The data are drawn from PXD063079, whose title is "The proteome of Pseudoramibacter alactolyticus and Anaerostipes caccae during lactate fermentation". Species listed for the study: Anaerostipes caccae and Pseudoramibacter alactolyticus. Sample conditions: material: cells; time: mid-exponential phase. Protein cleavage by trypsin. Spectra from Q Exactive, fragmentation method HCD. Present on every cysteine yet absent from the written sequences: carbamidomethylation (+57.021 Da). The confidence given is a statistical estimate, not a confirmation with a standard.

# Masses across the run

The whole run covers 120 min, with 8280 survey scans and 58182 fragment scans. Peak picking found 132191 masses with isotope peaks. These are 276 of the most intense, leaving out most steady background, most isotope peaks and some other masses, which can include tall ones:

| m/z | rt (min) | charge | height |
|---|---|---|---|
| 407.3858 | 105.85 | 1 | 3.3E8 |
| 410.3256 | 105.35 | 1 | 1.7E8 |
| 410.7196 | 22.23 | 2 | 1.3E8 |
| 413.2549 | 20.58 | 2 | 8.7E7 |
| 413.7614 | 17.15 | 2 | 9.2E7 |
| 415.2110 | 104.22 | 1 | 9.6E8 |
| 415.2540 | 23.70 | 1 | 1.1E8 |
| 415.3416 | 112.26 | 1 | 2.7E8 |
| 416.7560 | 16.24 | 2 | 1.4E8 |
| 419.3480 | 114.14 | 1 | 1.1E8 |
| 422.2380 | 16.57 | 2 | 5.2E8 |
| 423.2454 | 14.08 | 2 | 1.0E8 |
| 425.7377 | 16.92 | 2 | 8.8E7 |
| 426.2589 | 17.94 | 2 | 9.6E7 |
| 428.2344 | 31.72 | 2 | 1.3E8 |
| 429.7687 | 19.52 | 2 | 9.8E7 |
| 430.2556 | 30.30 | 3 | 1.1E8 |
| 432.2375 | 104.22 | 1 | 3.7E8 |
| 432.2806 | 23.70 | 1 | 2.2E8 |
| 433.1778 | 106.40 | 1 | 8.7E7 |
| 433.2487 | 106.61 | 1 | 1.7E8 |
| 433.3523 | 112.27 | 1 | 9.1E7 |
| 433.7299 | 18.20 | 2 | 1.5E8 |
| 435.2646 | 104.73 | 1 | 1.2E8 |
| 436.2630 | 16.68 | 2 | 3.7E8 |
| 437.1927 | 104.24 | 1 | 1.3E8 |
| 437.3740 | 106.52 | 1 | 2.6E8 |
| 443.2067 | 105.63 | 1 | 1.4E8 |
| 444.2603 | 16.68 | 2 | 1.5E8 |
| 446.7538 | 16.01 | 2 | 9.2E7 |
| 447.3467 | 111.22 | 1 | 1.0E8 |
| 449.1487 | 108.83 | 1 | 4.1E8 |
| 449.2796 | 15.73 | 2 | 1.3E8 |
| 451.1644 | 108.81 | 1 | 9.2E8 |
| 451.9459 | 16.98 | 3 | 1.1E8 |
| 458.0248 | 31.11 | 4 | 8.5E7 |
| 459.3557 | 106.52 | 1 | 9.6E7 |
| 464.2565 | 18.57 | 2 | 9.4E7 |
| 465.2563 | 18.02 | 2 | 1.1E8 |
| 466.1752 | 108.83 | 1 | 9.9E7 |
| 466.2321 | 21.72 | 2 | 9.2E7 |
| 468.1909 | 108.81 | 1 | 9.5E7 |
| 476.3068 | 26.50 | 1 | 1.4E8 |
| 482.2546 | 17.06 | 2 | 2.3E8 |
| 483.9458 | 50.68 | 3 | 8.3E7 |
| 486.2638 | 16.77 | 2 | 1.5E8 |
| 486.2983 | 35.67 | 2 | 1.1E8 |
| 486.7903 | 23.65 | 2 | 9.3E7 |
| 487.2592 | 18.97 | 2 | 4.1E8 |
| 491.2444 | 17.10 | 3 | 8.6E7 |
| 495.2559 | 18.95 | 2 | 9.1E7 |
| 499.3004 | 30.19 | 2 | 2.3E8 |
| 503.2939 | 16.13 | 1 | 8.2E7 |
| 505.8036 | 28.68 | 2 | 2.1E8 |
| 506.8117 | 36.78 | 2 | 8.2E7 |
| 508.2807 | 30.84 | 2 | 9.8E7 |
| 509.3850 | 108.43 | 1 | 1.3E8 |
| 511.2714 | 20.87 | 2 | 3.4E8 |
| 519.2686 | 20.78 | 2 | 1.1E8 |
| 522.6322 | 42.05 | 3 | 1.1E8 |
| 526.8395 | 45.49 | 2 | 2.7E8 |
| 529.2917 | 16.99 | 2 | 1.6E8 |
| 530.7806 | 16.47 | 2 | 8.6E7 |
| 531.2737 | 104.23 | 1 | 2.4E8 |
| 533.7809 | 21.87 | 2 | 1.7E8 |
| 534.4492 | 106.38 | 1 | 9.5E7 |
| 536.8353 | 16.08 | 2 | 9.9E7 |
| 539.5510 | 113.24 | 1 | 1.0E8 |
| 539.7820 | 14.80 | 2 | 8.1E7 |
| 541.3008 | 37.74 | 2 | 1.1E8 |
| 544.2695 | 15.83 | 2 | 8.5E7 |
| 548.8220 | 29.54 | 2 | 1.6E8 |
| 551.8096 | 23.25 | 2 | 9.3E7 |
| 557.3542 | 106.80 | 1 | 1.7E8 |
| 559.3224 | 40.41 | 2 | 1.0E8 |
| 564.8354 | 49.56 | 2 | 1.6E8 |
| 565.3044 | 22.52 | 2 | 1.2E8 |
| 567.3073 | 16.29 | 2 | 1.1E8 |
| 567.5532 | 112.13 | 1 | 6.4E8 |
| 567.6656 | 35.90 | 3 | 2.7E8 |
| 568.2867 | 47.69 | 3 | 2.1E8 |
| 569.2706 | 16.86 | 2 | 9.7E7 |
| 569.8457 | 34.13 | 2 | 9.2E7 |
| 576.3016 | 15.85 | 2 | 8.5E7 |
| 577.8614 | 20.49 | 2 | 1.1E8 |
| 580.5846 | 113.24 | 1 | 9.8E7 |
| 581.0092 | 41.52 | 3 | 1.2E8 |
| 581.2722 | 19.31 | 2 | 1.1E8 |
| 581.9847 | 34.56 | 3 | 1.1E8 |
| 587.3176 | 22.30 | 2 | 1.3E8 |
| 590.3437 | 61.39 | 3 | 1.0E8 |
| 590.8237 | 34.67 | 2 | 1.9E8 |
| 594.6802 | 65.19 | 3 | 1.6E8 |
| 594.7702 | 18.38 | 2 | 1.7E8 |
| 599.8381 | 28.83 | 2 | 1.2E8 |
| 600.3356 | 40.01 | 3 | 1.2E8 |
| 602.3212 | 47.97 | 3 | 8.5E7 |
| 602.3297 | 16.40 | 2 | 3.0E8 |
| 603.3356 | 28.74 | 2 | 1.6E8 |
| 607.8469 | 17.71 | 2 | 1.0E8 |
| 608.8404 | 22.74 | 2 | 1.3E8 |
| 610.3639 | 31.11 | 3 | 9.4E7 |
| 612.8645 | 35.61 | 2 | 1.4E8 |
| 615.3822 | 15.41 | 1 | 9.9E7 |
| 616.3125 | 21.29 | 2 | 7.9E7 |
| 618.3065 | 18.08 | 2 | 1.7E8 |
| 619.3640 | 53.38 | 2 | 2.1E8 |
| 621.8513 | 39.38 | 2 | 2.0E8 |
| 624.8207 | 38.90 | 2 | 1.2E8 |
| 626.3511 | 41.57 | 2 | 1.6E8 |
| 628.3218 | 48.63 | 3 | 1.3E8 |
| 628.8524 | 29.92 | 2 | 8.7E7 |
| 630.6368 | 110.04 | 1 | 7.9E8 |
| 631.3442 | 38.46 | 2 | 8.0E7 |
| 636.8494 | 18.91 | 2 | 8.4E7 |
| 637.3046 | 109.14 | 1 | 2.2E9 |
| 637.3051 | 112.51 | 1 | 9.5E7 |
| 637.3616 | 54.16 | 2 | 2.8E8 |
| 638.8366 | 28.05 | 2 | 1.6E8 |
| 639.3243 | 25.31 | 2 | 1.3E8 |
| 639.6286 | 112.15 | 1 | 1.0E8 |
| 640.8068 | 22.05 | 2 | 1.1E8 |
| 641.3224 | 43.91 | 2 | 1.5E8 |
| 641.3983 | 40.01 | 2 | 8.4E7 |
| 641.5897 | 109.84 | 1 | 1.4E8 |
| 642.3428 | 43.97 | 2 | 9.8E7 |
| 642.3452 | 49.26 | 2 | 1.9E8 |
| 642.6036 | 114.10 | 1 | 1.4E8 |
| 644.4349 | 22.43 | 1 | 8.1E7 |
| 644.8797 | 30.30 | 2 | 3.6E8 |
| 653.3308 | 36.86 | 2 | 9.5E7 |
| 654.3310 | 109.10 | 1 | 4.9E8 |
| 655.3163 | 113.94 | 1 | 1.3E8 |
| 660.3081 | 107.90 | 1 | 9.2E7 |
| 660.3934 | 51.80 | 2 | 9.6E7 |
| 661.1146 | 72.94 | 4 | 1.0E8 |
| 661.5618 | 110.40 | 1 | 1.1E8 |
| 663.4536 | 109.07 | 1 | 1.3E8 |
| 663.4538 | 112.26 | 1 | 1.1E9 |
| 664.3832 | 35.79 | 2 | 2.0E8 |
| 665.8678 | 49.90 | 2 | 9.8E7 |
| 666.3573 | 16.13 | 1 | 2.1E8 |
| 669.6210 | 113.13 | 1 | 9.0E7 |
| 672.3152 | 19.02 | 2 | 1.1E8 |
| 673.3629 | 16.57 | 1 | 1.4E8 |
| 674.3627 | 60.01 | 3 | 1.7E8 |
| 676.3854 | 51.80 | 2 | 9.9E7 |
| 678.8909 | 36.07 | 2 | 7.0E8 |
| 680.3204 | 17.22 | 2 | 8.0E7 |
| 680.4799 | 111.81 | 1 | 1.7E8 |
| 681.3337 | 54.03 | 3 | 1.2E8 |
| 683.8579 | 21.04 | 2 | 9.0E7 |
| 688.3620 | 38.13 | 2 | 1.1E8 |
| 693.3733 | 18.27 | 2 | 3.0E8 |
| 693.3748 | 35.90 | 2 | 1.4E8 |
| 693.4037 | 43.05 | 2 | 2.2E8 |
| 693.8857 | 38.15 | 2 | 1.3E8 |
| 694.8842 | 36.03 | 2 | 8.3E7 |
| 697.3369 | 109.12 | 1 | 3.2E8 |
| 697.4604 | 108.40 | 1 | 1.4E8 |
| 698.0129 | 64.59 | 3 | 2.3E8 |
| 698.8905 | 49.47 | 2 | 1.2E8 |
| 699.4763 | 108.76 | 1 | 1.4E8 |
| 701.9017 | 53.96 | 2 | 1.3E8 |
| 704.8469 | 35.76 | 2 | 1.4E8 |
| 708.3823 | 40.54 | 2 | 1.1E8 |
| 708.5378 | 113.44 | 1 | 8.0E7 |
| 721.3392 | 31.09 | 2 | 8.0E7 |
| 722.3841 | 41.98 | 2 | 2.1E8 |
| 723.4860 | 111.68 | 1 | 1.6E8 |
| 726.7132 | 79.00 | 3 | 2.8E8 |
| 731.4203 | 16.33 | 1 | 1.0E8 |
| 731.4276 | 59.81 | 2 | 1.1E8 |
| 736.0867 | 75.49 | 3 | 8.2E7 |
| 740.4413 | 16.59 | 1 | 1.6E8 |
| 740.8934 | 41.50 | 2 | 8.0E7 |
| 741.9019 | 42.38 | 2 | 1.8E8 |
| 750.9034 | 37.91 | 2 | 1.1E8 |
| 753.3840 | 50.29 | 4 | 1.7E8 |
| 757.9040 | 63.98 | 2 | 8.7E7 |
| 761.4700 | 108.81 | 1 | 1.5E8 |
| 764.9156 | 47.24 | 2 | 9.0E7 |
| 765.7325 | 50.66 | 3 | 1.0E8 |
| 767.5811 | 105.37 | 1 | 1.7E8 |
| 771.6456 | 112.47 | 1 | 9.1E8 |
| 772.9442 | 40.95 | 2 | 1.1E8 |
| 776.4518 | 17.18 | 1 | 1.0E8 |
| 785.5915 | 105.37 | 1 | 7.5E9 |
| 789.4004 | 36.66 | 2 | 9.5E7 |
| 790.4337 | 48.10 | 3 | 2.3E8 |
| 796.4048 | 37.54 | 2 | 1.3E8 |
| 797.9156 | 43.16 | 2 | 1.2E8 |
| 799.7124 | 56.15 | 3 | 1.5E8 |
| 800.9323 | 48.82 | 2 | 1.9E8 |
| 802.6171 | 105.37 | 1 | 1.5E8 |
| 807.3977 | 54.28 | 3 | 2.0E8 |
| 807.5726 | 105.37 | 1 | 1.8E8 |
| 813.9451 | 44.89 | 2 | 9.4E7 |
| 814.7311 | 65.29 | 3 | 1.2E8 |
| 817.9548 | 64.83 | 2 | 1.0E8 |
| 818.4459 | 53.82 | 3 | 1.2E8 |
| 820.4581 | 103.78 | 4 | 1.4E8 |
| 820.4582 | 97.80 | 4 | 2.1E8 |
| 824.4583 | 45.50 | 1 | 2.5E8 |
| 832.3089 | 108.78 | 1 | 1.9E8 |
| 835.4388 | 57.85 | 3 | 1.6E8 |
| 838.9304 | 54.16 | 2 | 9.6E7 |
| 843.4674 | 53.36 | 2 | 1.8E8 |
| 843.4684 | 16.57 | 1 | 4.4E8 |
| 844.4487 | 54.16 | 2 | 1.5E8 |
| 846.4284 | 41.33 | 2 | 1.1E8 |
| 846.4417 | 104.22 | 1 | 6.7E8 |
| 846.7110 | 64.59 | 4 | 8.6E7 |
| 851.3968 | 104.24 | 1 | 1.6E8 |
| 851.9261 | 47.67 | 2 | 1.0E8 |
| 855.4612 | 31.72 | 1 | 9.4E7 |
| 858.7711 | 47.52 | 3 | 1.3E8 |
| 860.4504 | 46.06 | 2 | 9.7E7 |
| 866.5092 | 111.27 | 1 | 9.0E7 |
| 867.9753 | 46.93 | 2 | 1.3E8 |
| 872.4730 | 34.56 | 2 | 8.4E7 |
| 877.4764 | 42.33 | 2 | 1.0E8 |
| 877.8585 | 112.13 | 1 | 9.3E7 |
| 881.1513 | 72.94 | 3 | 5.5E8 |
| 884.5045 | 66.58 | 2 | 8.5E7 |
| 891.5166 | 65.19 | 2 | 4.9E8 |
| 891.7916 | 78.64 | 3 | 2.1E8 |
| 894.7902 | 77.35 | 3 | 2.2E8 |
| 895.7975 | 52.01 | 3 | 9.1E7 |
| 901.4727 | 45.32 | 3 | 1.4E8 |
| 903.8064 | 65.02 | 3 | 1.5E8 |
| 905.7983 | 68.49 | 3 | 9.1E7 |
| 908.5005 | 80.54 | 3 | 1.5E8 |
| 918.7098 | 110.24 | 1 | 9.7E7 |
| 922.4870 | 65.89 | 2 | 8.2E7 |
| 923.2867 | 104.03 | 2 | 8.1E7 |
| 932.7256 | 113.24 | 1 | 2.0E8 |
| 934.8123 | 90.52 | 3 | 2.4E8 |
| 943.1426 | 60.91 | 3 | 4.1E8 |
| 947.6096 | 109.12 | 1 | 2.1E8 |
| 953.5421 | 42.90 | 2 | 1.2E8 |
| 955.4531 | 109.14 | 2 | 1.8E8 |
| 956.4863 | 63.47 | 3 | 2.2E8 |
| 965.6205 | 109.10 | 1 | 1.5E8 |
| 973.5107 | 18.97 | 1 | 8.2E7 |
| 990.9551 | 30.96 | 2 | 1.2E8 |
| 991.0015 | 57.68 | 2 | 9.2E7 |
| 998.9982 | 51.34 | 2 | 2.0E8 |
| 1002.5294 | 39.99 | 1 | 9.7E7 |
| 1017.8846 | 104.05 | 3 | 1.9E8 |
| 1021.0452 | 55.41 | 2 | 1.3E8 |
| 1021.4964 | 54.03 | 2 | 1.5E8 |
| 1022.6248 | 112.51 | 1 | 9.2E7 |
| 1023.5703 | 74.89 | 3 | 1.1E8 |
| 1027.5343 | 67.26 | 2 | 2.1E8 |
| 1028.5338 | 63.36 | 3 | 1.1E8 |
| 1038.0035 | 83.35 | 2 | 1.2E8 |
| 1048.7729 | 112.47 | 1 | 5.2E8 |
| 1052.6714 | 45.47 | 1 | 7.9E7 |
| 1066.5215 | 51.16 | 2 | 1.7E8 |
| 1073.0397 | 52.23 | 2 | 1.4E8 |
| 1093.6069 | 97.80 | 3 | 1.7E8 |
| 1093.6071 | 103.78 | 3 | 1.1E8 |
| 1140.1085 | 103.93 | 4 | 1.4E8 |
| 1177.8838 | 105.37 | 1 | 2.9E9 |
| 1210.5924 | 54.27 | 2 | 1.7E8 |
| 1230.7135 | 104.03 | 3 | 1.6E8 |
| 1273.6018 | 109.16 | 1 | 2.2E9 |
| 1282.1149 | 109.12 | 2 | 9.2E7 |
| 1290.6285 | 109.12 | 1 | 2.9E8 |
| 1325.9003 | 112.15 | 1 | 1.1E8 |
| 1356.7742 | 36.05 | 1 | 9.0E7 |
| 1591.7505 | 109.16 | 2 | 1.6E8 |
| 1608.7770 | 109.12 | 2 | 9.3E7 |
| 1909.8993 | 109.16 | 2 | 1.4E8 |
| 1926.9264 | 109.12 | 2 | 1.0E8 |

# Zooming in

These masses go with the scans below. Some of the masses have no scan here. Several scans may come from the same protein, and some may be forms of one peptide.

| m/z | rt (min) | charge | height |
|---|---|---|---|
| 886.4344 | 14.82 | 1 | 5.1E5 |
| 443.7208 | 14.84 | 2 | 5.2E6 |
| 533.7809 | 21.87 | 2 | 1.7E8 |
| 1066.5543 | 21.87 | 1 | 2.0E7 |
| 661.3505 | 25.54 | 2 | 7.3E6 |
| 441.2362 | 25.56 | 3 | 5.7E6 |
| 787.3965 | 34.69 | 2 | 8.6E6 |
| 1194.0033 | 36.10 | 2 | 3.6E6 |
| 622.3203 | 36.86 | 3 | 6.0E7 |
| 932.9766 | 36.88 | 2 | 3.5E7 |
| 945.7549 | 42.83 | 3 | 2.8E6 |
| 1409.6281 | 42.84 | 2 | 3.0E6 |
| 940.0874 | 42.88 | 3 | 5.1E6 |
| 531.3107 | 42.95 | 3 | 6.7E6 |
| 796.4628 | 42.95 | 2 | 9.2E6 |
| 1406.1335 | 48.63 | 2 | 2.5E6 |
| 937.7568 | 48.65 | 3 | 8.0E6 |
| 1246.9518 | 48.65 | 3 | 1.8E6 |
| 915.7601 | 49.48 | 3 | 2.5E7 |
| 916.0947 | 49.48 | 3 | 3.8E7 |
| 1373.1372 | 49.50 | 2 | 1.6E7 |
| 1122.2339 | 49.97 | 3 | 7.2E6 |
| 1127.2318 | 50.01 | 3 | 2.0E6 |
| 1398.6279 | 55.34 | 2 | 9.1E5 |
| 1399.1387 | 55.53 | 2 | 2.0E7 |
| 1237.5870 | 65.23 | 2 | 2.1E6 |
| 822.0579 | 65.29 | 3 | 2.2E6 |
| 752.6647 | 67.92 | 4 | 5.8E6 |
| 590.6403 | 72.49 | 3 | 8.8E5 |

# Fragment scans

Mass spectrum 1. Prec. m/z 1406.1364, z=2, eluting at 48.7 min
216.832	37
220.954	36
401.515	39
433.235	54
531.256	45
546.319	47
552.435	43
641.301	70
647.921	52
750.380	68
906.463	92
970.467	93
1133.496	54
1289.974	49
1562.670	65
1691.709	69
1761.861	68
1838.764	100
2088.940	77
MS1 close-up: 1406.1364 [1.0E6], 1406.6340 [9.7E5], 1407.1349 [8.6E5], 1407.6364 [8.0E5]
Candidate sequences:
1) GQGPTFANSLFEDNAEYGYGM(+15.99)LQGTK (very likely)
Source protein: Pyruvate:ferredoxin oxidoreductase (nifJ, E6MEU9)
Ion assignments: y16 (1838.764), y9 (970.467), y9-CH4SO (906.463), y19-CH4SO (2088.940), b7-H2O (641.301), y15 (1691.709), y7 (750.380), y14 (1562.670), y4 (433.235), y5 (546.319), PTFAN internal (531.256)

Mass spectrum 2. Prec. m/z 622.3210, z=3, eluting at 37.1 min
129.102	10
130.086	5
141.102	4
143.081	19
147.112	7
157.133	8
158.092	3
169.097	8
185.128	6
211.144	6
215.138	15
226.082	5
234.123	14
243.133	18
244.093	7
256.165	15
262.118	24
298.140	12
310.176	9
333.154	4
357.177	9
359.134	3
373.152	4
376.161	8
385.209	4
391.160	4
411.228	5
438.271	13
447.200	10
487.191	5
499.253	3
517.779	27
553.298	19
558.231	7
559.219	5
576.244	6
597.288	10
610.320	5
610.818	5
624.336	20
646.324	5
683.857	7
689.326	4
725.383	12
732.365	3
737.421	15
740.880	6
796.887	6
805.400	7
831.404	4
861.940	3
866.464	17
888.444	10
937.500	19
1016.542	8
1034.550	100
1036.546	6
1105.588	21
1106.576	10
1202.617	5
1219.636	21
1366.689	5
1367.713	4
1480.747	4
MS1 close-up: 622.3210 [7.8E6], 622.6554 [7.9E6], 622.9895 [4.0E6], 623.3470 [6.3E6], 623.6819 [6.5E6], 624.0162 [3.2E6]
Candidate sequences:
1) AALENFNAPAELADKYK (near certain)
Source protein: Pyruvate:ferredoxin oxidoreductase (nifJ, E6MEU9)
Ion assignments: y9 (1034.550), y9 2+ (517.779), NF internal (262.118), y11 (1219.636), y10 (1105.588), y5 (624.336), y8 (937.500), b2 (143.081), y4 (553.298), LE internal (243.133), y7 (866.464), y6 (737.421), LE-CO internal (215.138), b3 (256.165), NF-CO internal (234.123), y3 (438.271), PAE internal (298.140), y16-H2O 2+ (888.444), PAELAD internal (597.288), y1-H2O (129.102), NFNA internal (447.200), LEN internal (357.177), y2 (310.176), NFN internal (376.161), AL-CO internal (157.133), y9-H2O (1016.542), AP internal (169.097), EN internal (244.093), y12 2+ (683.857), y1 (147.112), y14 2+ (805.400), y13 2+ (740.880), y14-NH3 2+ (796.887), AL internal (185.128), EN-H2O internal (226.082), y11-NH3 (1202.617), y1-NH3 (130.086), b6 (646.324), y11 2+ isotope (610.818), y11 2+ (610.320), y12 (1366.689), AP-CO internal (141.102), FNA internal (333.154), b8 (831.404), ENF-H2O internal (373.152), b4 (385.209), ENF internal (391.160), y13 (1480.747), b5 (499.253), y13-NH3 2+ (732.365), y15 2+ (861.940)

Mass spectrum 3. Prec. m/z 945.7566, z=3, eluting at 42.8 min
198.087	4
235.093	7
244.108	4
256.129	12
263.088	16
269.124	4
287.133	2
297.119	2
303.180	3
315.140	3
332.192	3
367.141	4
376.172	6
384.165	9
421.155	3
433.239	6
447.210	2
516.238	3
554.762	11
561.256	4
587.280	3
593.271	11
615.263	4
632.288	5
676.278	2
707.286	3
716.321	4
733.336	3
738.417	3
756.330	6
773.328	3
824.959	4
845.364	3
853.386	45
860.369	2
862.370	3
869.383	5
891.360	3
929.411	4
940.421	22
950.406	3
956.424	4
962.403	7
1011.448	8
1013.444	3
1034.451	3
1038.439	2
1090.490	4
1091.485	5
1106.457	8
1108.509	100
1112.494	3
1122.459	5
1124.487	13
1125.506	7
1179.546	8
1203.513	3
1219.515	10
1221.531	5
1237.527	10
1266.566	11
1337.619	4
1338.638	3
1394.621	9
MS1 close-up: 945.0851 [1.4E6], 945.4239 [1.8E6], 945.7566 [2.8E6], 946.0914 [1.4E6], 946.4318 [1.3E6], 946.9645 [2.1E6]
Candidate sequences:
1) MMIANATGCSSIW(+15.99)GASAPASPYCTNAK via the M+2 peak (near certain)
Source protein: Pyruvate:ferredoxin oxidoreductase (nifJ, E6MEU9)
Ion assignments: y10 (1108.509), y7 (853.386), y8 (940.421), b2 (263.088), SAP internal (256.129), y5 (593.271), y12 (1266.566), y10 2+ (554.762), b12-H2O (1219.515), b12 (1237.527), y14 (1394.621), y11 (1179.546), b11-H2O (1106.457), y9 (1011.448), a2 (235.093), y6 (756.330), y4 (433.239), b3 (376.172), y10-NH3 (1091.485), b6 (632.288), b5 (561.256), y13 (1337.619), y10-H2O (1090.490), b7-NH3 (716.321), NAT-H2O internal (269.124), b6-NH3 (615.263), PYCTNA internal (707.286), PYC internal (421.155), b8-NH3 (773.328), y19-H2O 2+ (1013.444), b7 (733.336), y3 (332.192), PASPYC internal (676.278), b4 (447.210), NAT internal (287.133)

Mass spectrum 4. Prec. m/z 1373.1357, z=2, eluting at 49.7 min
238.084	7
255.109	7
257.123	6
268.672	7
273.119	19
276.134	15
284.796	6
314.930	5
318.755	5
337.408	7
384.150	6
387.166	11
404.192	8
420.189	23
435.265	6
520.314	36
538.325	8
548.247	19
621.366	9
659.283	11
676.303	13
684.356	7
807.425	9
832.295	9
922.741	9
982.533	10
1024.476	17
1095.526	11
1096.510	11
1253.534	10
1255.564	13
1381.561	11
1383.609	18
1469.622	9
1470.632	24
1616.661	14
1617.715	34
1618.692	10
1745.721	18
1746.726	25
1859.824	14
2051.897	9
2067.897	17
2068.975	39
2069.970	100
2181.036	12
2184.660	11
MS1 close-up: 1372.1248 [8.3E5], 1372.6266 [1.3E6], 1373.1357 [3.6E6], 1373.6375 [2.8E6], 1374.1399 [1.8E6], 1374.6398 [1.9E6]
Candidate sequences:
1) GSQFQQPLLEFSGACAGCGETPYIK (near certain)
Source protein: Pyruvate:ferredoxin oxidoreductase (nifJ, E6MEU9)
Ion assignments: y19 (2069.970), y4 (520.314), y15 (1617.715), y16 (1746.726), y14 (1470.632), b4 (420.189), b5 (548.247), b3 (273.119), y13 (1383.609), y9 (1024.476), QF internal (276.134), y17 (1859.824), b6 (676.303), y11 (1255.564), y20-NH3 (2181.036), b6-NH3 (659.283), y10 (1095.526), y7 (807.425), y5 (621.366), QFQ internal (404.192), b3-H2O (255.109), QQ internal (257.123)

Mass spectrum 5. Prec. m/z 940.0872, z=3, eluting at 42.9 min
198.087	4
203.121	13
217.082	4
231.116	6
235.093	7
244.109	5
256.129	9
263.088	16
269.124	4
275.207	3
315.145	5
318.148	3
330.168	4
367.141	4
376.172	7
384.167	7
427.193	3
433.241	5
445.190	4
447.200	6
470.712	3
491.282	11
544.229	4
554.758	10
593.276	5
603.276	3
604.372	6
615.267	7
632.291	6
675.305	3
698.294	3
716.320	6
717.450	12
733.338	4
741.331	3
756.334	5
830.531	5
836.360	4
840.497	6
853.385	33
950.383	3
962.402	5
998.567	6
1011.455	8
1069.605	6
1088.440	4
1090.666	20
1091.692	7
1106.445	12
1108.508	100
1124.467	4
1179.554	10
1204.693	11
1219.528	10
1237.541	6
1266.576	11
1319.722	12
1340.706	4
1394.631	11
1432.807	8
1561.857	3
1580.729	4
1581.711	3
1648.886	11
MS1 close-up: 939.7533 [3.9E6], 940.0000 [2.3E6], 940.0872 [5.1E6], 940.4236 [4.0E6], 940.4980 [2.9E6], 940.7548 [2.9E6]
Candidate sequences:
1) MMIANATGCSSIWGASAPASPYCTNAK via the M+1 peak (near certain)
Source protein: Pyruvate:ferredoxin oxidoreductase (nifJ, E6MEU9)
Ion assignments: y10 (1108.508), y7 (853.385), b2 (263.088), b11-H2O (1106.445), y12 (1266.576), y14 (1394.631), b12-H2O (1219.528), y10 2+ (554.758), y11 (1179.554), SAP internal (256.129), y9 (1011.455), b3 (376.172), b6-NH3 (615.267), a2 (235.093), b6 (632.291), b12 (1237.541), b7-NH3 (716.320), y5 (593.276), WGA internal (315.145), y6 (756.334), WG internal (244.109), y4 (433.241), b5-NH3 (544.229), b11 (1124.467), y15 (1580.729), b7 (733.338), y7-NH3 (836.360), y8 2+ (470.712), b9 (950.383), y7 2+ (427.193)

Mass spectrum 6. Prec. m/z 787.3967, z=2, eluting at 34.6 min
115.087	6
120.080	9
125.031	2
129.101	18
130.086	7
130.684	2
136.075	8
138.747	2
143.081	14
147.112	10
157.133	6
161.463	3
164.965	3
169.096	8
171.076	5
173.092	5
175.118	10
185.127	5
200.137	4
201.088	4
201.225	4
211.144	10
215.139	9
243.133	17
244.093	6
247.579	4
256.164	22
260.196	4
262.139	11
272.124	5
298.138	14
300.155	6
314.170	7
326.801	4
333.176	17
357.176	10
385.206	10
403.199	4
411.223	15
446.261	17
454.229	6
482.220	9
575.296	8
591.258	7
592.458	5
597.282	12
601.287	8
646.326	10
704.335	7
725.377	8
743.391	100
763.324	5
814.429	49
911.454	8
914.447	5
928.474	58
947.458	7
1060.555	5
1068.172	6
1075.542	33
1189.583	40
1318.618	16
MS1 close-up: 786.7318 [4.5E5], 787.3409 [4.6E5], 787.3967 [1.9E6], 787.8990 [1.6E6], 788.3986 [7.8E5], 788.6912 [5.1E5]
Relative to scan 2, this peptide measures about 291.16 Da lighter. Shared peaks include scan 2's b2, b3, b4, b6 and y1. Shifted by that mass: that scan's y4 to 262.139 (y2 here), y5 to 333.176 (y3 here), y6 to 446.261 (y4 here), y7 to 575.296 (y5 here), y9 to 743.391 (y7 here).
Candidate sequences:
1) AALENFNAPAELADK (near certain)
Source protein: Pyruvate:ferredoxin oxidoreductase (nifJ, E6MEU9)
Ion assignments: y7 (743.391), y9 (928.474), y8 (814.429), y11 (1189.583), y10 (1075.542), b3 (256.164), y1-H2O (129.101), y4 (446.261), LE internal (243.133), y3 (333.176), y12 (1318.618), PAEL internal (411.223), b2 (143.081), PAE internal (298.138), PAELAD internal (597.282), y2 (262.139), y1 (147.112), b4 (385.206), b6 (646.326), LEN internal (357.176), LE-CO internal (215.139), b5-NH3 (482.220), imm. F (120.080), y5 (575.296), y9-NH3 (911.454), AP internal (169.096), y7-H2O (725.377), y1-NH3 (130.086), ALE internal (314.170), LAD internal (300.155), EN internal (244.093), a2 (115.087), AL-CO internal (157.133), AL internal (185.127), AE-CO internal (173.092), AE internal (201.088)

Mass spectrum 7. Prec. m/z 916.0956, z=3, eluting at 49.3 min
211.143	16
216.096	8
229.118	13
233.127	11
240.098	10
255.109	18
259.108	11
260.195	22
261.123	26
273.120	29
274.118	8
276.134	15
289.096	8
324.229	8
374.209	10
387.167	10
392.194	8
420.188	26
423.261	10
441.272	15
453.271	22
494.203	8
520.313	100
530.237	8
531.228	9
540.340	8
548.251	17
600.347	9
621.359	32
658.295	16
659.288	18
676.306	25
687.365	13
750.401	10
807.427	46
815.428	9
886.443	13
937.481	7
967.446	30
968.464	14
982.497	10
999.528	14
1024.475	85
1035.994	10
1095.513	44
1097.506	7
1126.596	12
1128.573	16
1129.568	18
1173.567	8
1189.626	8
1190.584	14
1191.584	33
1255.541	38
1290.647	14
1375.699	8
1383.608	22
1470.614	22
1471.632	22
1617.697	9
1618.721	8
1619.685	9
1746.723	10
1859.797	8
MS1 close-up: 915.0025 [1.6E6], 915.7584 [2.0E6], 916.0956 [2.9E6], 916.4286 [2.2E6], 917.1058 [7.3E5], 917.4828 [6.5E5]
Candidate sequences:
1) GSQFQQPLLEFSGACAGCGETPYIK via the M+1 peak (near certain)
Source protein: Pyruvate:ferredoxin oxidoreductase (nifJ, E6MEU9)
Ion assignments: y4 (520.313), y9 (1024.475), y7 (807.427), y10 (1095.513), y11 (1255.541), y5 (621.359), y8 (967.446), b3 (273.120), b4 (420.188), PY internal (261.123), b6 (676.306), y13 (1383.608), PLLE internal (453.271), y14 (1470.614), y2 (260.195), b6-NH3 (659.288), b10 isotope (1129.568), b3-H2O (255.109), b5 (548.251), PL internal (211.143), b6-H2O (658.295), b10 (1128.573), QF internal (276.134), b9 (999.528), b8 (886.443), PY-CO internal (233.127), y3 (423.261), PYI internal (374.209), y6 (750.401), b9-NH3 (982.497), y16 (1746.723), b5-NH3 (531.228), y15 (1617.697), a4 (392.194), b5-H2O (530.237), y17 (1859.797), PLL internal (324.229), SQ internal (216.096), GAC internal (289.096)

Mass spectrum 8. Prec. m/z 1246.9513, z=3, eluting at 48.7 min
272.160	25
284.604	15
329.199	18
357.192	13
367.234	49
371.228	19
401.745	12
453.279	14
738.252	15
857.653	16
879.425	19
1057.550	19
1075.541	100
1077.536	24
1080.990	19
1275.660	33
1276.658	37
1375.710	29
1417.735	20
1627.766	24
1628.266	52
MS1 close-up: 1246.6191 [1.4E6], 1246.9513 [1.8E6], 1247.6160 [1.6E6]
Candidate sequences:
1) ALSLVPIHEEMHQVEN(+0.98)WDYAVTVPVKDDKMDK via the M+1 peak (long shot)
2) ALSLVPIHEEMHQVENWDYAVTVPVKDDKMDK via the M+2 peak (long shot)
3) ALSLVPIHEEMHQ(+0.98)VENWDYAVTVPVKDDKMDK via the M+1 peak (long shot)
Deamidation and a 13C precursor both add about 1 Da.
Source protein: Pyruvate:ferredoxin oxidoreductase (nifJ, E6MEU9), if the peptide is right
Ion assignments, assuming the first: y9 (1075.541), y27 2+ isotope (1628.266), b4-H2O (367.234), y11 isotope (1276.658), y11 (1275.660), b3 (272.160), y27 2+ (1627.766), y7 (879.425), AVTV internal (371.228)

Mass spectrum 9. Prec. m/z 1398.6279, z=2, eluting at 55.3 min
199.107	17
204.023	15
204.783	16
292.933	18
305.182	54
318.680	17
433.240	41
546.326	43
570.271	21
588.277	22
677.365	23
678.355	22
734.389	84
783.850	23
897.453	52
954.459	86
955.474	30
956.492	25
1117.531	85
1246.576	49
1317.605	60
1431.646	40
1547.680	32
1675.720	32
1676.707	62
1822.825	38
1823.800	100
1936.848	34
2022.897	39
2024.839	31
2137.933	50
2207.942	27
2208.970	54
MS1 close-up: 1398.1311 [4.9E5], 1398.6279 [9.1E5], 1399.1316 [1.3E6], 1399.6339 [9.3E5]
Relative to scan 1, the neutral mass is about 15.02 Da lighter. Recurring here: that scan's y4 and y5. Moved by the same mass: that scan's y14 to 1547.680, y15 to 1676.707.
Candidate sequences:
1) GQGPTFANSLFEDN(+0.98)AEYGYGMLQGTK (likely)
Source protein: Pyruvate:ferredoxin oxidoreductase (nifJ, E6MEU9), if the peptide is right
Ion assignments: y16 (1823.800), y9 (954.459), y10 (1117.531), y7 (734.389), y15 (1676.707), y12 (1317.605), y20 (2208.970), y3 (305.182), y8 (897.453), y19 (2137.933), y11 (1246.576), y5 (546.326), y4 (433.240), y17 (1936.848), y14 (1547.680), b10-H2O (955.474), y6 (677.365), b6 (588.277), b6-H2O (570.271), PT internal (199.107)

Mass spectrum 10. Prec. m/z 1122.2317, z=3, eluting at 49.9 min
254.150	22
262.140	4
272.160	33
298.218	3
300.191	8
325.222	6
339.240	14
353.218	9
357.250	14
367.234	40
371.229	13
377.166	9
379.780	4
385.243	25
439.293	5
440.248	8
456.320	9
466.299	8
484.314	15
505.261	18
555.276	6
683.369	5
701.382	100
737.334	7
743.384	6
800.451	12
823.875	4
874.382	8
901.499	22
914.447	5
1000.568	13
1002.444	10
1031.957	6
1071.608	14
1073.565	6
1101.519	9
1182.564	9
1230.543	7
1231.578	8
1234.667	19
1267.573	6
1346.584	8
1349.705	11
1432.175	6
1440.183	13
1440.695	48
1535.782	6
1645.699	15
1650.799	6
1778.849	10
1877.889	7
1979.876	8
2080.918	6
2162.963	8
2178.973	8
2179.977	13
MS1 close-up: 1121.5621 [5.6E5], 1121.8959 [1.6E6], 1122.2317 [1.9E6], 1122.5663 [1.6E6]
Candidate sequences:
1) ALSLVPIHEEMHQVENWDYAVTVPVKDDK via the M+2 peak (very likely)
2) ALSLVPIHEEMHQVEN(+0.98)WDYAVTVPVKDDK via the M+1 peak (long shot)
Deamidation and a 13C precursor both add about 1 Da.
Source protein: Pyruvate:ferredoxin oxidoreductase (nifJ, E6MEU9)
Ion assignments, assuming the first: y6 (701.382), y24 2+ isotope (1440.695), b4-H2O (367.234), b3 (272.160), b4 (385.243), y8 (901.499), b3-H2O (254.150), y11 (1234.667), y4 (505.261), b5 (484.314), a4 (357.250), y10 (1071.608), y24 2+ (1440.183), AVTV internal (371.229), y9 (1000.568), y7 (800.451), y12 (1349.705), y15 (1778.849), a5 (456.320), y3 (377.166), b5-H2O (466.299), SLV internal (300.191), PVKD internal (440.248), PVKDD internal (555.276), PVK internal (325.222), y13 (1535.782), b13 2+ (743.384), y6-H2O (683.369), b16 2+ (914.447), y2 (262.140)

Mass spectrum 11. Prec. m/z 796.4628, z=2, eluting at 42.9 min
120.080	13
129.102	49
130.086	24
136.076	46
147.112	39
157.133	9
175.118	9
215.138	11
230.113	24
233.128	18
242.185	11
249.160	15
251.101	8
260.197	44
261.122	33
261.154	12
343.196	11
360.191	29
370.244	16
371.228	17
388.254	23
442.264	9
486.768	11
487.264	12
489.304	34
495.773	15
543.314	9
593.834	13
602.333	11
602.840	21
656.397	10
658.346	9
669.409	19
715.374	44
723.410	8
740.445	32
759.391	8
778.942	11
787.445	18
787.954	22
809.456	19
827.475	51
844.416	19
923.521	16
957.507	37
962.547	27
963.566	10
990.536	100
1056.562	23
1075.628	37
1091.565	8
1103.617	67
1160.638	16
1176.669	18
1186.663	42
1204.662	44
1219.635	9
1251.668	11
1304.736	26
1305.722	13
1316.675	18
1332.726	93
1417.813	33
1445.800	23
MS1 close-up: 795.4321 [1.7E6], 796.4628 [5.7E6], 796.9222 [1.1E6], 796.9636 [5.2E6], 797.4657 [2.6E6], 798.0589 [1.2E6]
Candidate sequences:
1) AIRNTIASYLTQIK (near certain)
Source protein: Pyruvate:ferredoxin oxidoreductase (nifJ, E6MEU9)
Ion assignments: b9 (990.536), b12 (1332.726), b10 (1103.617), b8 (827.475), y1-H2O (129.102), imm. Y (136.076), y2 (260.197), b11 (1204.662), b11-H2O (1186.663), y1 (147.112), a10 (1075.628), y4 (489.304), a13 (1417.813), b7 (740.445), a9 (962.547), a12 (1304.736), y1-NH3 (130.086), TQ internal (230.113), y3 (388.254), b13 (1445.800), parent-NH3 2+ (787.954), b11 2+ (602.840), b8-H2O (809.456), b6 (669.409), parent-H2O 2+ (787.445), a11 (1176.669), y3-NH3 (371.228), y8 (923.521), y3-H2O (370.244), b9 2+ (495.773), b11-H2O 2+ (593.834), b9-NH3 2+ (487.264), TI internal (215.138), b9-H2O 2+ (486.768), y2-H2O (242.185), LTQ internal (343.196), a2 (157.133), b10-H2O 2+ (543.314), b12-NH3 2+ (658.346), SY internal (251.101), b13 2+ (723.410)

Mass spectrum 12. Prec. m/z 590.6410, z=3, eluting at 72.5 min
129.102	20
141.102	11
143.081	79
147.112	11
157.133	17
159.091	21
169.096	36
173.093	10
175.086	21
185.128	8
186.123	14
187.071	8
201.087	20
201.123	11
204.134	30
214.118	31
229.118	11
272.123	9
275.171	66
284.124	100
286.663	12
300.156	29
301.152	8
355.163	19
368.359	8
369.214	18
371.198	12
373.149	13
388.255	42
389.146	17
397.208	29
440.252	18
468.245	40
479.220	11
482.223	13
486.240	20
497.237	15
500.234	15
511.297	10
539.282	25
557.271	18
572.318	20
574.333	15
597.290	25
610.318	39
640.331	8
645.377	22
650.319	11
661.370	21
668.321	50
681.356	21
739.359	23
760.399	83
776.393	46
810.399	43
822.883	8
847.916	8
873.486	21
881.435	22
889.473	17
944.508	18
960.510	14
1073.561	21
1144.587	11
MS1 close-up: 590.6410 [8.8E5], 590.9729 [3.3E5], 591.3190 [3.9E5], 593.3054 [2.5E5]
Candidate sequences:
1) AAAPADLAEAIDAW(+15.99)IAGK (long shot)
Source protein: Pyruvate:ferredoxin oxidoreductase (nifJ, E6MEU9), if the peptide is right
Ion assignments: PAD internal (284.124), b2 (143.081), y3 (275.171), y7 (776.393), b9 (810.399), y4 (388.255), PADLA internal (468.245), b7 (610.318), b3 (214.118), y2 (204.134), PADL internal (397.208), ADL internal (300.156), PADLAE internal (597.290), b10 (881.435), y6 (661.370), b8 (681.356), imm. W (159.091), y1-H2O (129.102), APAD internal (355.163), y8 (889.473), DAW(+15.99) internal (389.146), b6 (497.237), a3 (186.123), y9 (960.510), b6-H2O (479.220), y1 (147.112), AEA internal (272.123)

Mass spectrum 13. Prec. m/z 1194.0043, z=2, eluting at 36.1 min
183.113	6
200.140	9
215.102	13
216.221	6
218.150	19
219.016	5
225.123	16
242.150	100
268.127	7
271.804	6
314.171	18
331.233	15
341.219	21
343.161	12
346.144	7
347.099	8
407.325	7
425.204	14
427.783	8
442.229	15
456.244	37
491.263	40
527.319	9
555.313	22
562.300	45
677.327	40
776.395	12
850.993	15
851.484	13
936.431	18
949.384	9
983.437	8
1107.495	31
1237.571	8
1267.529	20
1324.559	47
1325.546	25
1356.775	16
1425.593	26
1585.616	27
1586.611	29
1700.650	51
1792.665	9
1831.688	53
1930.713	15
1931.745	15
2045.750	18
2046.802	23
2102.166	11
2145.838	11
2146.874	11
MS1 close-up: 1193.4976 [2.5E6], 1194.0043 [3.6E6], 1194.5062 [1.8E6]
Candidate sequences:
1) IQVDVMDCTGCGNCVDACIAK via the M+1 peak (near certain)
Source protein: Pyruvate:ferredoxin oxidoreductase (nifJ, E6MEU9)
Ion assignments: b2 (242.150), y16 (1831.688), y15 (1700.650), y12 (1324.559), y5 (562.300), y6 (677.327), y4 (491.263), b4 (456.244), y10 (1107.495), y14 isotope (1586.611), y14 (1585.616), y13 (1425.593), b5 (555.313), b3 (341.219), y11 (1267.529), y2 (218.150), y8 (936.431), VDV internal (314.171), b2-NH3 (225.123), QVDV internal (442.229), y3 (331.233), VD internal (215.102), QVD internal (343.161), y7 (776.395), y2-H2O (200.140), a5 (527.319), DAC internal (347.099), DVM internal (346.144)

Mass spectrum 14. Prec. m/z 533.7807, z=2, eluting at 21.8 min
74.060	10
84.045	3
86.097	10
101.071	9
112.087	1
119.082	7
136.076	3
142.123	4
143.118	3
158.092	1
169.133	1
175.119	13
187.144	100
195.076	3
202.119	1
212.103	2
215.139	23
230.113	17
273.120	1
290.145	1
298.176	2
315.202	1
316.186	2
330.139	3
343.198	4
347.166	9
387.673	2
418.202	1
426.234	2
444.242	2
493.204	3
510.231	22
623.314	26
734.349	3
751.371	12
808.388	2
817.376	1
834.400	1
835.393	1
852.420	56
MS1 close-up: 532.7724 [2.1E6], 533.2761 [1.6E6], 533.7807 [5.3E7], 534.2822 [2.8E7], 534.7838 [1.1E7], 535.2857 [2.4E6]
Candidate sequences:
1) TITQLYGDR (near certain)
Source protein: Pyruvate:ferredoxin oxidoreductase (nifJ, E6MEU9)
Ion assignments: a2 (187.144), y7 (852.420), y5 (623.314), b2 (215.139), y4 (510.231), TQ internal (230.113), y1 (175.119), y6 (751.371), imm. L/I (86.097), a1 (74.060), imm. Q (101.071), y3 (347.166), ITQ internal (343.198), y6-NH3 (734.349), imm. Q-NH3 (84.045), imm. Y (136.076), y3-NH3 (330.139), y4-NH3 (493.204), b3 (316.186), TQ-H2O internal (212.103), b4-H2O (426.234), b4 (444.242), b3-H2O (298.176), y7-NH3 (835.393), imm. R-NH3 (112.087), y2 (290.145), y2-NH3 (273.120), y1-NH3 (158.092), TQ-CO internal (202.119), y7-NH3 2+ (418.202)

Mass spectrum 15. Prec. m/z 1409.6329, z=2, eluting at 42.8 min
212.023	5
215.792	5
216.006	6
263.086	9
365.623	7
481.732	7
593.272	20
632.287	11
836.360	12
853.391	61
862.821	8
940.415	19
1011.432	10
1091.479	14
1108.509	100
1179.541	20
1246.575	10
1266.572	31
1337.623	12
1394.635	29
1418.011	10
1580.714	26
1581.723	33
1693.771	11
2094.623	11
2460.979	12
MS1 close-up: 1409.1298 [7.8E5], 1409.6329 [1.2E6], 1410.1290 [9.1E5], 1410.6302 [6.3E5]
Candidate sequences:
1) MMIANATGCSSIWGASAPASPYCTNAK via the M+1 peak (very likely)
Source protein: Pyruvate:ferredoxin oxidoreductase (nifJ, E6MEU9)
Ion assignments: y10 (1108.509), y7 (853.391), y15 isotope (1581.723), y12 (1266.572), y14 (1394.635), y15 (1580.714), y11 (1179.541), y5 (593.272), y8 (940.415), y10-NH3 (1091.479), y13 (1337.623), y7-NH3 (836.360), y16 (1693.771), b6 (632.287), b2 (263.086)

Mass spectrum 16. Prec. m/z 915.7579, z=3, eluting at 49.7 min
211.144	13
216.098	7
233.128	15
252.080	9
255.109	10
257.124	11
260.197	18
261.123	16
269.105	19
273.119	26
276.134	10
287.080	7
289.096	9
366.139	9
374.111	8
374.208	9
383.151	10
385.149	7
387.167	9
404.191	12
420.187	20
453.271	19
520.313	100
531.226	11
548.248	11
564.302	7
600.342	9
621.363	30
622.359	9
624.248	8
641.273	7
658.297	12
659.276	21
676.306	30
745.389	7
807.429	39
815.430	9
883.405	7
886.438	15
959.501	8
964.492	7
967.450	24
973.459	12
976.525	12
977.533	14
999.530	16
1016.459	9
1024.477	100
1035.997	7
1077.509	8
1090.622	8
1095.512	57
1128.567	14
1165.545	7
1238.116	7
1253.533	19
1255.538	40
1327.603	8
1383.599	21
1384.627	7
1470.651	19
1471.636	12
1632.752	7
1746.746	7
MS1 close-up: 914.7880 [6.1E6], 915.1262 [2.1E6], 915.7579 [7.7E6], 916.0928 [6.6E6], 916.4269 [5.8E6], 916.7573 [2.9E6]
The same neutral mass as scan 4, in a different charge state and at about the same time. Shared peaks include that scan's y5, y7, y9, y10, y11, y13, y14 and y16.
Candidate sequences:
1) GSQFQQPLLEFSGACAGCGETPYIK (near certain)
Source protein: Pyruvate:ferredoxin oxidoreductase (nifJ, E6MEU9)
Ion assignments: y9 (1024.477), y4 (520.313), y10 (1095.512), y11 (1255.538), y7 (807.429), b6 (676.306), y5 (621.363), b3 (273.119), y8 (967.450), y13 (1383.599), b6-NH3 (659.276), b4 (420.187), y14 (1470.651), PLLE internal (453.271), y2 (260.197), b9 (999.530), PY internal (261.123), PY-CO internal (233.128), b8 (886.438), b10 (1128.567), PL internal (211.144), b6-H2O (658.297), QFQ internal (404.191), b5 (548.248), QQ internal (257.124), b5-NH3 (531.226), b3-H2O (255.109), QF internal (276.134), PLLEF internal (600.342), PYI internal (374.208), GAC internal (289.096), y10-H2O (1077.509), SQ internal (216.098), y16 (1746.746), b15-H2O (1632.752)

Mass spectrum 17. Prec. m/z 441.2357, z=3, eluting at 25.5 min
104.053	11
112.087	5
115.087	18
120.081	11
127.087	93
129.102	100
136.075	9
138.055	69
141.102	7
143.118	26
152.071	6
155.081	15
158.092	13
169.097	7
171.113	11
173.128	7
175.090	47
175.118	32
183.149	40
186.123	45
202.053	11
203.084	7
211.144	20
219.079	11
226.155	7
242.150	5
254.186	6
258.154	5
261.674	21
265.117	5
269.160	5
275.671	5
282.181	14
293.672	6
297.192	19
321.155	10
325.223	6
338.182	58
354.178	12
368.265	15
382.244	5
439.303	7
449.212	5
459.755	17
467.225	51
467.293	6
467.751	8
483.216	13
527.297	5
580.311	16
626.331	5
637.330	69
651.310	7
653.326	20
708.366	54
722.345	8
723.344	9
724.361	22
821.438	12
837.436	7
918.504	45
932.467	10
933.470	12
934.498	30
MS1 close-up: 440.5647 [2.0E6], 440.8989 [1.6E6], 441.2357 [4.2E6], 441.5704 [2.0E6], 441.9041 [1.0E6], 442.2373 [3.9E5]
Candidate sequences:
1) AM(+15.99)GKPLAGLEYR (near certain)
Source protein: Pyruvate:ferredoxin oxidoreductase (nifJ, E6MEU9)
Ion assignments: y5 (637.330), y2 (338.182), y6 (708.366), y3 (467.225), y8 (918.504), y1 (175.118), y8 2+ (459.755), y4 (580.311), b2-CH4SO (155.081), PLA internal (282.181), y1-NH3 (158.092), b2 (219.079), imm. M (104.053), y2-NH3 (321.155), imm. Y (136.075), y3-H2O (449.212), imm. R-NH3 (112.087), LAG internal (242.150)

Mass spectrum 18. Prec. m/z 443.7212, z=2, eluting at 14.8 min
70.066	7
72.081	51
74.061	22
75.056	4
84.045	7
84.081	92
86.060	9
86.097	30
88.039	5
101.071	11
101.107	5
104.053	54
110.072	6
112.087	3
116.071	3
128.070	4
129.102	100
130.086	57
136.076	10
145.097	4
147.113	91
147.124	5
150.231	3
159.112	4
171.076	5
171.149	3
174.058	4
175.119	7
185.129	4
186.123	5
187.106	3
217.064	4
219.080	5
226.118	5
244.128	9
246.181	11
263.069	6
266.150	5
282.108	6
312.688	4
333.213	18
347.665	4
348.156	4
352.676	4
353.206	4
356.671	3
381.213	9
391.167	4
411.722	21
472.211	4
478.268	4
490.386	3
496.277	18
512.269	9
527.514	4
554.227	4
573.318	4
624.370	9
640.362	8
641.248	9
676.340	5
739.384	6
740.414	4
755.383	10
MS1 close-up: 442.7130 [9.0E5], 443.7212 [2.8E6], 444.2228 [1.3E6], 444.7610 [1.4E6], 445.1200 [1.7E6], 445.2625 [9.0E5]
Candidate sequences:
1) M(+15.99)DKYSVK (near certain)
Source protein: Pyruvate:ferredoxin oxidoreductase (nifJ, E6MEU9)
Ion assignments: y1-H2O (129.102), imm. K-NH3 (84.081), y1 (147.113), y1-NH3 (130.086), imm. M (104.053), imm. V (72.081), parent-CH4SO 2+ (411.722), y3 (333.213), y4 (496.277), y2 (246.181), imm. Y (136.076), DK internal (244.128), y5 (624.370), b2 (263.069), imm. D (88.039), imm. K (101.107), y5 2+ (312.688), b4 (554.227), y4-H2O (478.268), SV-CO internal (159.112), b3 (391.167), SV internal (187.106)

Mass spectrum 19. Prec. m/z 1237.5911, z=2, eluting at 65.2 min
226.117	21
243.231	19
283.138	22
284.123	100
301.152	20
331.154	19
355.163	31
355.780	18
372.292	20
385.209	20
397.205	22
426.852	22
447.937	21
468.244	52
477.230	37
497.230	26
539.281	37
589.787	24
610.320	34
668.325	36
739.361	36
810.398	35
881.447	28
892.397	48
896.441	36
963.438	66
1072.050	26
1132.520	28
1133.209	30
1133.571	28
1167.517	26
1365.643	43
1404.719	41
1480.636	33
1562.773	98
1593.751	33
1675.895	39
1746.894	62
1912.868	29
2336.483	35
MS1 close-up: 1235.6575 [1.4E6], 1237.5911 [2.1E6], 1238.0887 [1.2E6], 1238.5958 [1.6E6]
Candidate sequences:
1) AAAPADLAEAIDAW(+31.99)IAGKDDGDASK (toss-up)
Source protein: Pyruvate:ferredoxin oxidoreductase (nifJ, E6MEU9), if the peptide is right
Ion assignments: PAD internal (284.123), y10 (963.438), PADLA internal (468.244), y9 (892.397), y13 (1365.643), y5 (477.230), b9 (810.398), b7 (610.320), y15 (1593.751), y14 (1480.636), APAD internal (355.163), b10 (881.447), b6 (497.230), PADL internal (397.205), GKD internal (301.152), LAEA internal (385.209)

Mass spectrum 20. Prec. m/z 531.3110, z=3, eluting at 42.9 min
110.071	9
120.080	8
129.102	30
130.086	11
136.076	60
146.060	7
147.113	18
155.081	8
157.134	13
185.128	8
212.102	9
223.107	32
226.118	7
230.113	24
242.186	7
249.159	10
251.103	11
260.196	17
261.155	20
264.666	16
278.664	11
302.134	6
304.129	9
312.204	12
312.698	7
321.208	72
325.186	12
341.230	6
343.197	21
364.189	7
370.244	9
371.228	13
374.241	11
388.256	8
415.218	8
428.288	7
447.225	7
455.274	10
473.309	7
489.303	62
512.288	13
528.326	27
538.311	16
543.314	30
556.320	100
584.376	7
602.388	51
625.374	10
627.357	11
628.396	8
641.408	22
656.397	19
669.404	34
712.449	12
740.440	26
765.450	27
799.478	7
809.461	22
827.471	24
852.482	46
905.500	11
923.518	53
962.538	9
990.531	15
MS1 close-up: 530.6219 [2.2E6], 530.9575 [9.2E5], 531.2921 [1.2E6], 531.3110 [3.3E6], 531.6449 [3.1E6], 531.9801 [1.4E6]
The same neutral mass as scan 11, in a different charge state and at about the same time. The peaks in common include that scan's b7, b8, b9, y1, y2, y3, y4 and y8.
Candidate sequences:
1) AIRNTIASYLTQIK (near certain)
Source protein: Pyruvate:ferredoxin oxidoreductase (nifJ, E6MEU9)
Ion assignments: b5 (556.320), y4 (489.303), imm. Y (136.076), y8 (923.518), y5 (602.388), y7 (852.482), b6 (669.404), SY-CO internal (223.107), b10-H2O 2+ (543.314), y1-H2O (129.102), y6 (765.450), a5 (528.326), b7 (740.440), b8 (827.471), TQ internal (230.113), b8-H2O (809.461), a6 (641.408), LTQ internal (343.197), y1 (147.113), y2 (260.196), b5-H2O (538.311), b9 (990.531), y3-NH3 (371.228), a2 (157.134), LTQ-H2O internal (325.186), a7 (712.449), b5 2+ (278.664), SY internal (251.103), y1-NH3 (130.086), b4 (455.274), y3-H2O (370.244), TQ-H2O internal (212.102), a9 (962.538), y3 (388.256), b2 (185.128), y2-H2O (242.186), a8 (799.478), SYL internal (364.189), y5-H2O (584.376), b3 (341.230)

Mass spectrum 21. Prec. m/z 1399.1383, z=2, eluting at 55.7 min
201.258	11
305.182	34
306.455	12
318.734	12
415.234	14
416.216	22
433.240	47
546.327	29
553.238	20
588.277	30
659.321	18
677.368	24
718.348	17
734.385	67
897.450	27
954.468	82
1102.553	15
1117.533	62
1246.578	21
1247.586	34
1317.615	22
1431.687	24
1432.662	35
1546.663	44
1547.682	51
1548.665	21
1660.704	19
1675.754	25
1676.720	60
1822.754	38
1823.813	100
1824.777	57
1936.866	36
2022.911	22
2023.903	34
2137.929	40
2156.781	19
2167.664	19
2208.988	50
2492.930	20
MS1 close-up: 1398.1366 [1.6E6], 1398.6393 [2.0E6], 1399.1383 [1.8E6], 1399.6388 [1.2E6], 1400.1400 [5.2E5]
Candidate sequences:
1) GQGPTFANSLFEDN(+0.98)AEYGYGMLQGTK via the M+1 peak (very likely)
Source protein: Pyruvate:ferredoxin oxidoreductase (nifJ, E6MEU9)
Ion assignments: y16 (1823.813), y9 (954.468), y7 (734.385), y10 (1117.533), y15 (1676.720), b17-H2O (1824.777), y14 (1547.682), y20 (2208.988), y4 (433.240), y19 (2137.929), y17 (1936.866), y13 (1432.662), y18 (2023.903), y11 isotope (1247.586), y3 (305.182), b6 (588.277), y5 (546.327), y8 (897.450), y6 (677.368), y4-NH3 (416.216), y12 (1317.615), y11 (1246.578), b7 (659.321), b11-H2O (1102.553), y4-H2O (415.234)

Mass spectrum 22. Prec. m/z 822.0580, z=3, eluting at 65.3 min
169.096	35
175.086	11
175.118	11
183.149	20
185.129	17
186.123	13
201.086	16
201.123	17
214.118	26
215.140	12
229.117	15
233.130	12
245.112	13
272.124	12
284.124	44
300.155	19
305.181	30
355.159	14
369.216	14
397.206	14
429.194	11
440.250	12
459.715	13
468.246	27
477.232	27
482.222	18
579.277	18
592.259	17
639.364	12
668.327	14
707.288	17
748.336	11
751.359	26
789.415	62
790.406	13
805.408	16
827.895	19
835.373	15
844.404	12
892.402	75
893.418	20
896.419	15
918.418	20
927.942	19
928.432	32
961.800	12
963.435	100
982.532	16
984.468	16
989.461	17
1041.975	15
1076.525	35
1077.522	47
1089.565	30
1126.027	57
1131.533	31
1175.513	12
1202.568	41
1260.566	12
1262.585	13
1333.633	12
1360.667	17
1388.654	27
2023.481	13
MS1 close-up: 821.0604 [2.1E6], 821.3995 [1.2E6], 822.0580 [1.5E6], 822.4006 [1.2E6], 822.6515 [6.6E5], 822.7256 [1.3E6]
Candidate sequences:
1) AAAPADLAEAIDAWIAGKDDGDASK + a sodium ion in place of a proton (+21.982 Da) (site open) (very likely)
Source protein: Pyruvate:ferredoxin oxidoreductase (nifJ, E6MEU9)
Ion assignments: y10 (963.435), y9 (892.402), y22 2+ (1126.027), y21 2+ (1077.522), PAD internal (284.124), b13 (1202.568), AP internal (169.096), y11 (1076.525), b19-NH3 2+ (928.432), b12 (1131.533), y3 (305.181), b14 (1388.654), y5 (477.232), PADLA internal (468.246), b3 (214.118), y16 2+ (827.895), ADL internal (300.155), y18 2+ (927.942), y10 2+ (482.222), DL-CO internal (201.123), y7 (707.288), LA internal (185.129), y6 (592.259), AE internal (201.086), y19 2+ (984.468), y8 (835.373), y20 2+ (1041.975), DL internal (229.117), PADL internal (397.206), APAD internal (355.159), a3 (186.123), y12 (1262.585), y13 (1333.633), AEA internal (272.124)

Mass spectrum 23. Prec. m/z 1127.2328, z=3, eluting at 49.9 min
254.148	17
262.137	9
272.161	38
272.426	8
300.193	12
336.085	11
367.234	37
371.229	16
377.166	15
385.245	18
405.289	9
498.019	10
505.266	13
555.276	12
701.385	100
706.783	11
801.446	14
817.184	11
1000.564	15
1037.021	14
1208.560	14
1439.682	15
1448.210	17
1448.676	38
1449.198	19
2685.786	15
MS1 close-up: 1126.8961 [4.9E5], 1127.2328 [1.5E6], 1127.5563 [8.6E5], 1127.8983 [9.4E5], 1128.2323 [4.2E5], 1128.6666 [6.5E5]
Candidate sequences:
1) ALSLVPIHEEM(+15.99)HQVEN(+0.98)WDYAVTVPVKDDK (toss-up)
2) ALSLVPIHEEM(+15.99)HQVENWDYAVTVPVKDDK via the M+1 peak (long shot)
3) ALSLVPIHEEM(+15.99)HQ(+0.98)VENWDYAVTVPVKDDK (long shot)
4) ALSLVPIHEEMHQVENW(+15.99)DYAVTVPVKDDK via the M+1 peak (long shot)
Source protein: Pyruvate:ferredoxin oxidoreductase (nifJ, E6MEU9), if the peptide is right
Ion assignments, assuming the first: y6 (701.385), b3 (272.161), y24 2+ (1448.676), b4-H2O (367.234), b4 (385.245), b3-H2O (254.148), AVTV internal (371.229), y3 (377.166), y24-H2O 2+ (1439.682), y9 (1000.564), y4 (505.266), PVKDD internal (555.276), SLV internal (300.193), y2 (262.137)

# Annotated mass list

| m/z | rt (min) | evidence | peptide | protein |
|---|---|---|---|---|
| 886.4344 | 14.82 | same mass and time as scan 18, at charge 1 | M(+15.99)DKYSVK | nifJ |
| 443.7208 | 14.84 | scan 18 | M(+15.99)DKYSVK | nifJ |
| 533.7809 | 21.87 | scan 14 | TITQLYGDR | nifJ |
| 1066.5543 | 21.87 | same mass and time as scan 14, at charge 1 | TITQLYGDR | nifJ |
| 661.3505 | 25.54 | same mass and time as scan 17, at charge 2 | AM(+15.99)GKPLAGLEYR | nifJ |
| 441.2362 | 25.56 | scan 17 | AM(+15.99)GKPLAGLEYR | nifJ |
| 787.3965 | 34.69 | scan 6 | AALENFNAPAELADK | nifJ |
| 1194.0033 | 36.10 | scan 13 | IQVDVMDCTGCGNCVDACIAK via the M+1 peak | nifJ |
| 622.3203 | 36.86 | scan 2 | AALENFNAPAELADKYK | nifJ |
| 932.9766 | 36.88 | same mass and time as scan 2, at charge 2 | AALENFNAPAELADKYK | nifJ |
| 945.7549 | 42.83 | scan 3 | MMIANATGCSSIW(+15.99)GASAPASPYCTNAK via the M+2 peak | nifJ |
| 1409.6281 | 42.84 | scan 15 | MMIANATGCSSIWGASAPASPYCTNAK via the M+1 peak | nifJ |
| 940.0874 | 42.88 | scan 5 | MMIANATGCSSIWGASAPASPYCTNAK via the M+1 peak | nifJ |
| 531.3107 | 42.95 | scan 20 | AIRNTIASYLTQIK | nifJ |
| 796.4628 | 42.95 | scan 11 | AIRNTIASYLTQIK | nifJ |
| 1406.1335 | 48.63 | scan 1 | GQGPTFANSLFEDNAEYGYGM(+15.99)LQGTK | nifJ |
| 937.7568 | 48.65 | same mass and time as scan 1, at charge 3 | GQGPTFANSLFEDNAEYGYGM(+15.99)LQGTK | nifJ |
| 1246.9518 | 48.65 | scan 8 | ALSLVPIHEEMHQVEN(+0.98)WDYAVTVPVKDDKMDK via the M+1 peak (only a guess) | nifJ, if the peptide is right |
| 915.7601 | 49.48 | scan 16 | GSQFQQPLLEFSGACAGCGETPYIK | nifJ |
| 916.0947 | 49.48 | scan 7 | GSQFQQPLLEFSGACAGCGETPYIK via the M+1 peak | nifJ |
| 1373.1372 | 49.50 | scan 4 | GSQFQQPLLEFSGACAGCGETPYIK | nifJ |
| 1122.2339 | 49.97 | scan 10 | ALSLVPIHEEMHQVENWDYAVTVPVKDDK via the M+2 peak | nifJ |
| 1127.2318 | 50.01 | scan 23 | ALSLVPIHEEM(+15.99)HQVEN(+0.98)WDYAVTVPVKDDK (only a guess) | nifJ, if the peptide is right |
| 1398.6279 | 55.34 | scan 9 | GQGPTFANSLFEDN(+0.98)AEYGYGMLQGTK (uncertain) | nifJ, if the peptide is right |
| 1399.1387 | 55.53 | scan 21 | GQGPTFANSLFEDN(+0.98)AEYGYGMLQGTK via the M+1 peak | nifJ |
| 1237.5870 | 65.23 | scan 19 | AAAPADLAEAIDAW(+31.99)IAGKDDGDASK (only a guess) | nifJ, if the peptide is right |
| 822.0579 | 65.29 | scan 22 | AAAPADLAEAIDAWIAGKDDGDASK, carrying a sodium ion in place of a proton (+21.982 Da) at an undetermined site | nifJ |
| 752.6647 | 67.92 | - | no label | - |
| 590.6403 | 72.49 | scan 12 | AAAPADLAEAIDAW(+15.99)IAGK (only a guess) | nifJ, if the peptide is right |

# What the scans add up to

- Scans 1, 2, 3, 4, 5, 6, 7, 10, 11, 13, 14, 15, 16, 17, 18, 20, 21 and 22: 12 peptides of Pyruvate:ferredoxin oxidoreductase (nifJ, E6MEU9). These scans cover residues 733-765, 768-929 and 937-953 of its 1175 residues. Scans 8, 9, 12, 19 and 23 may belong here too.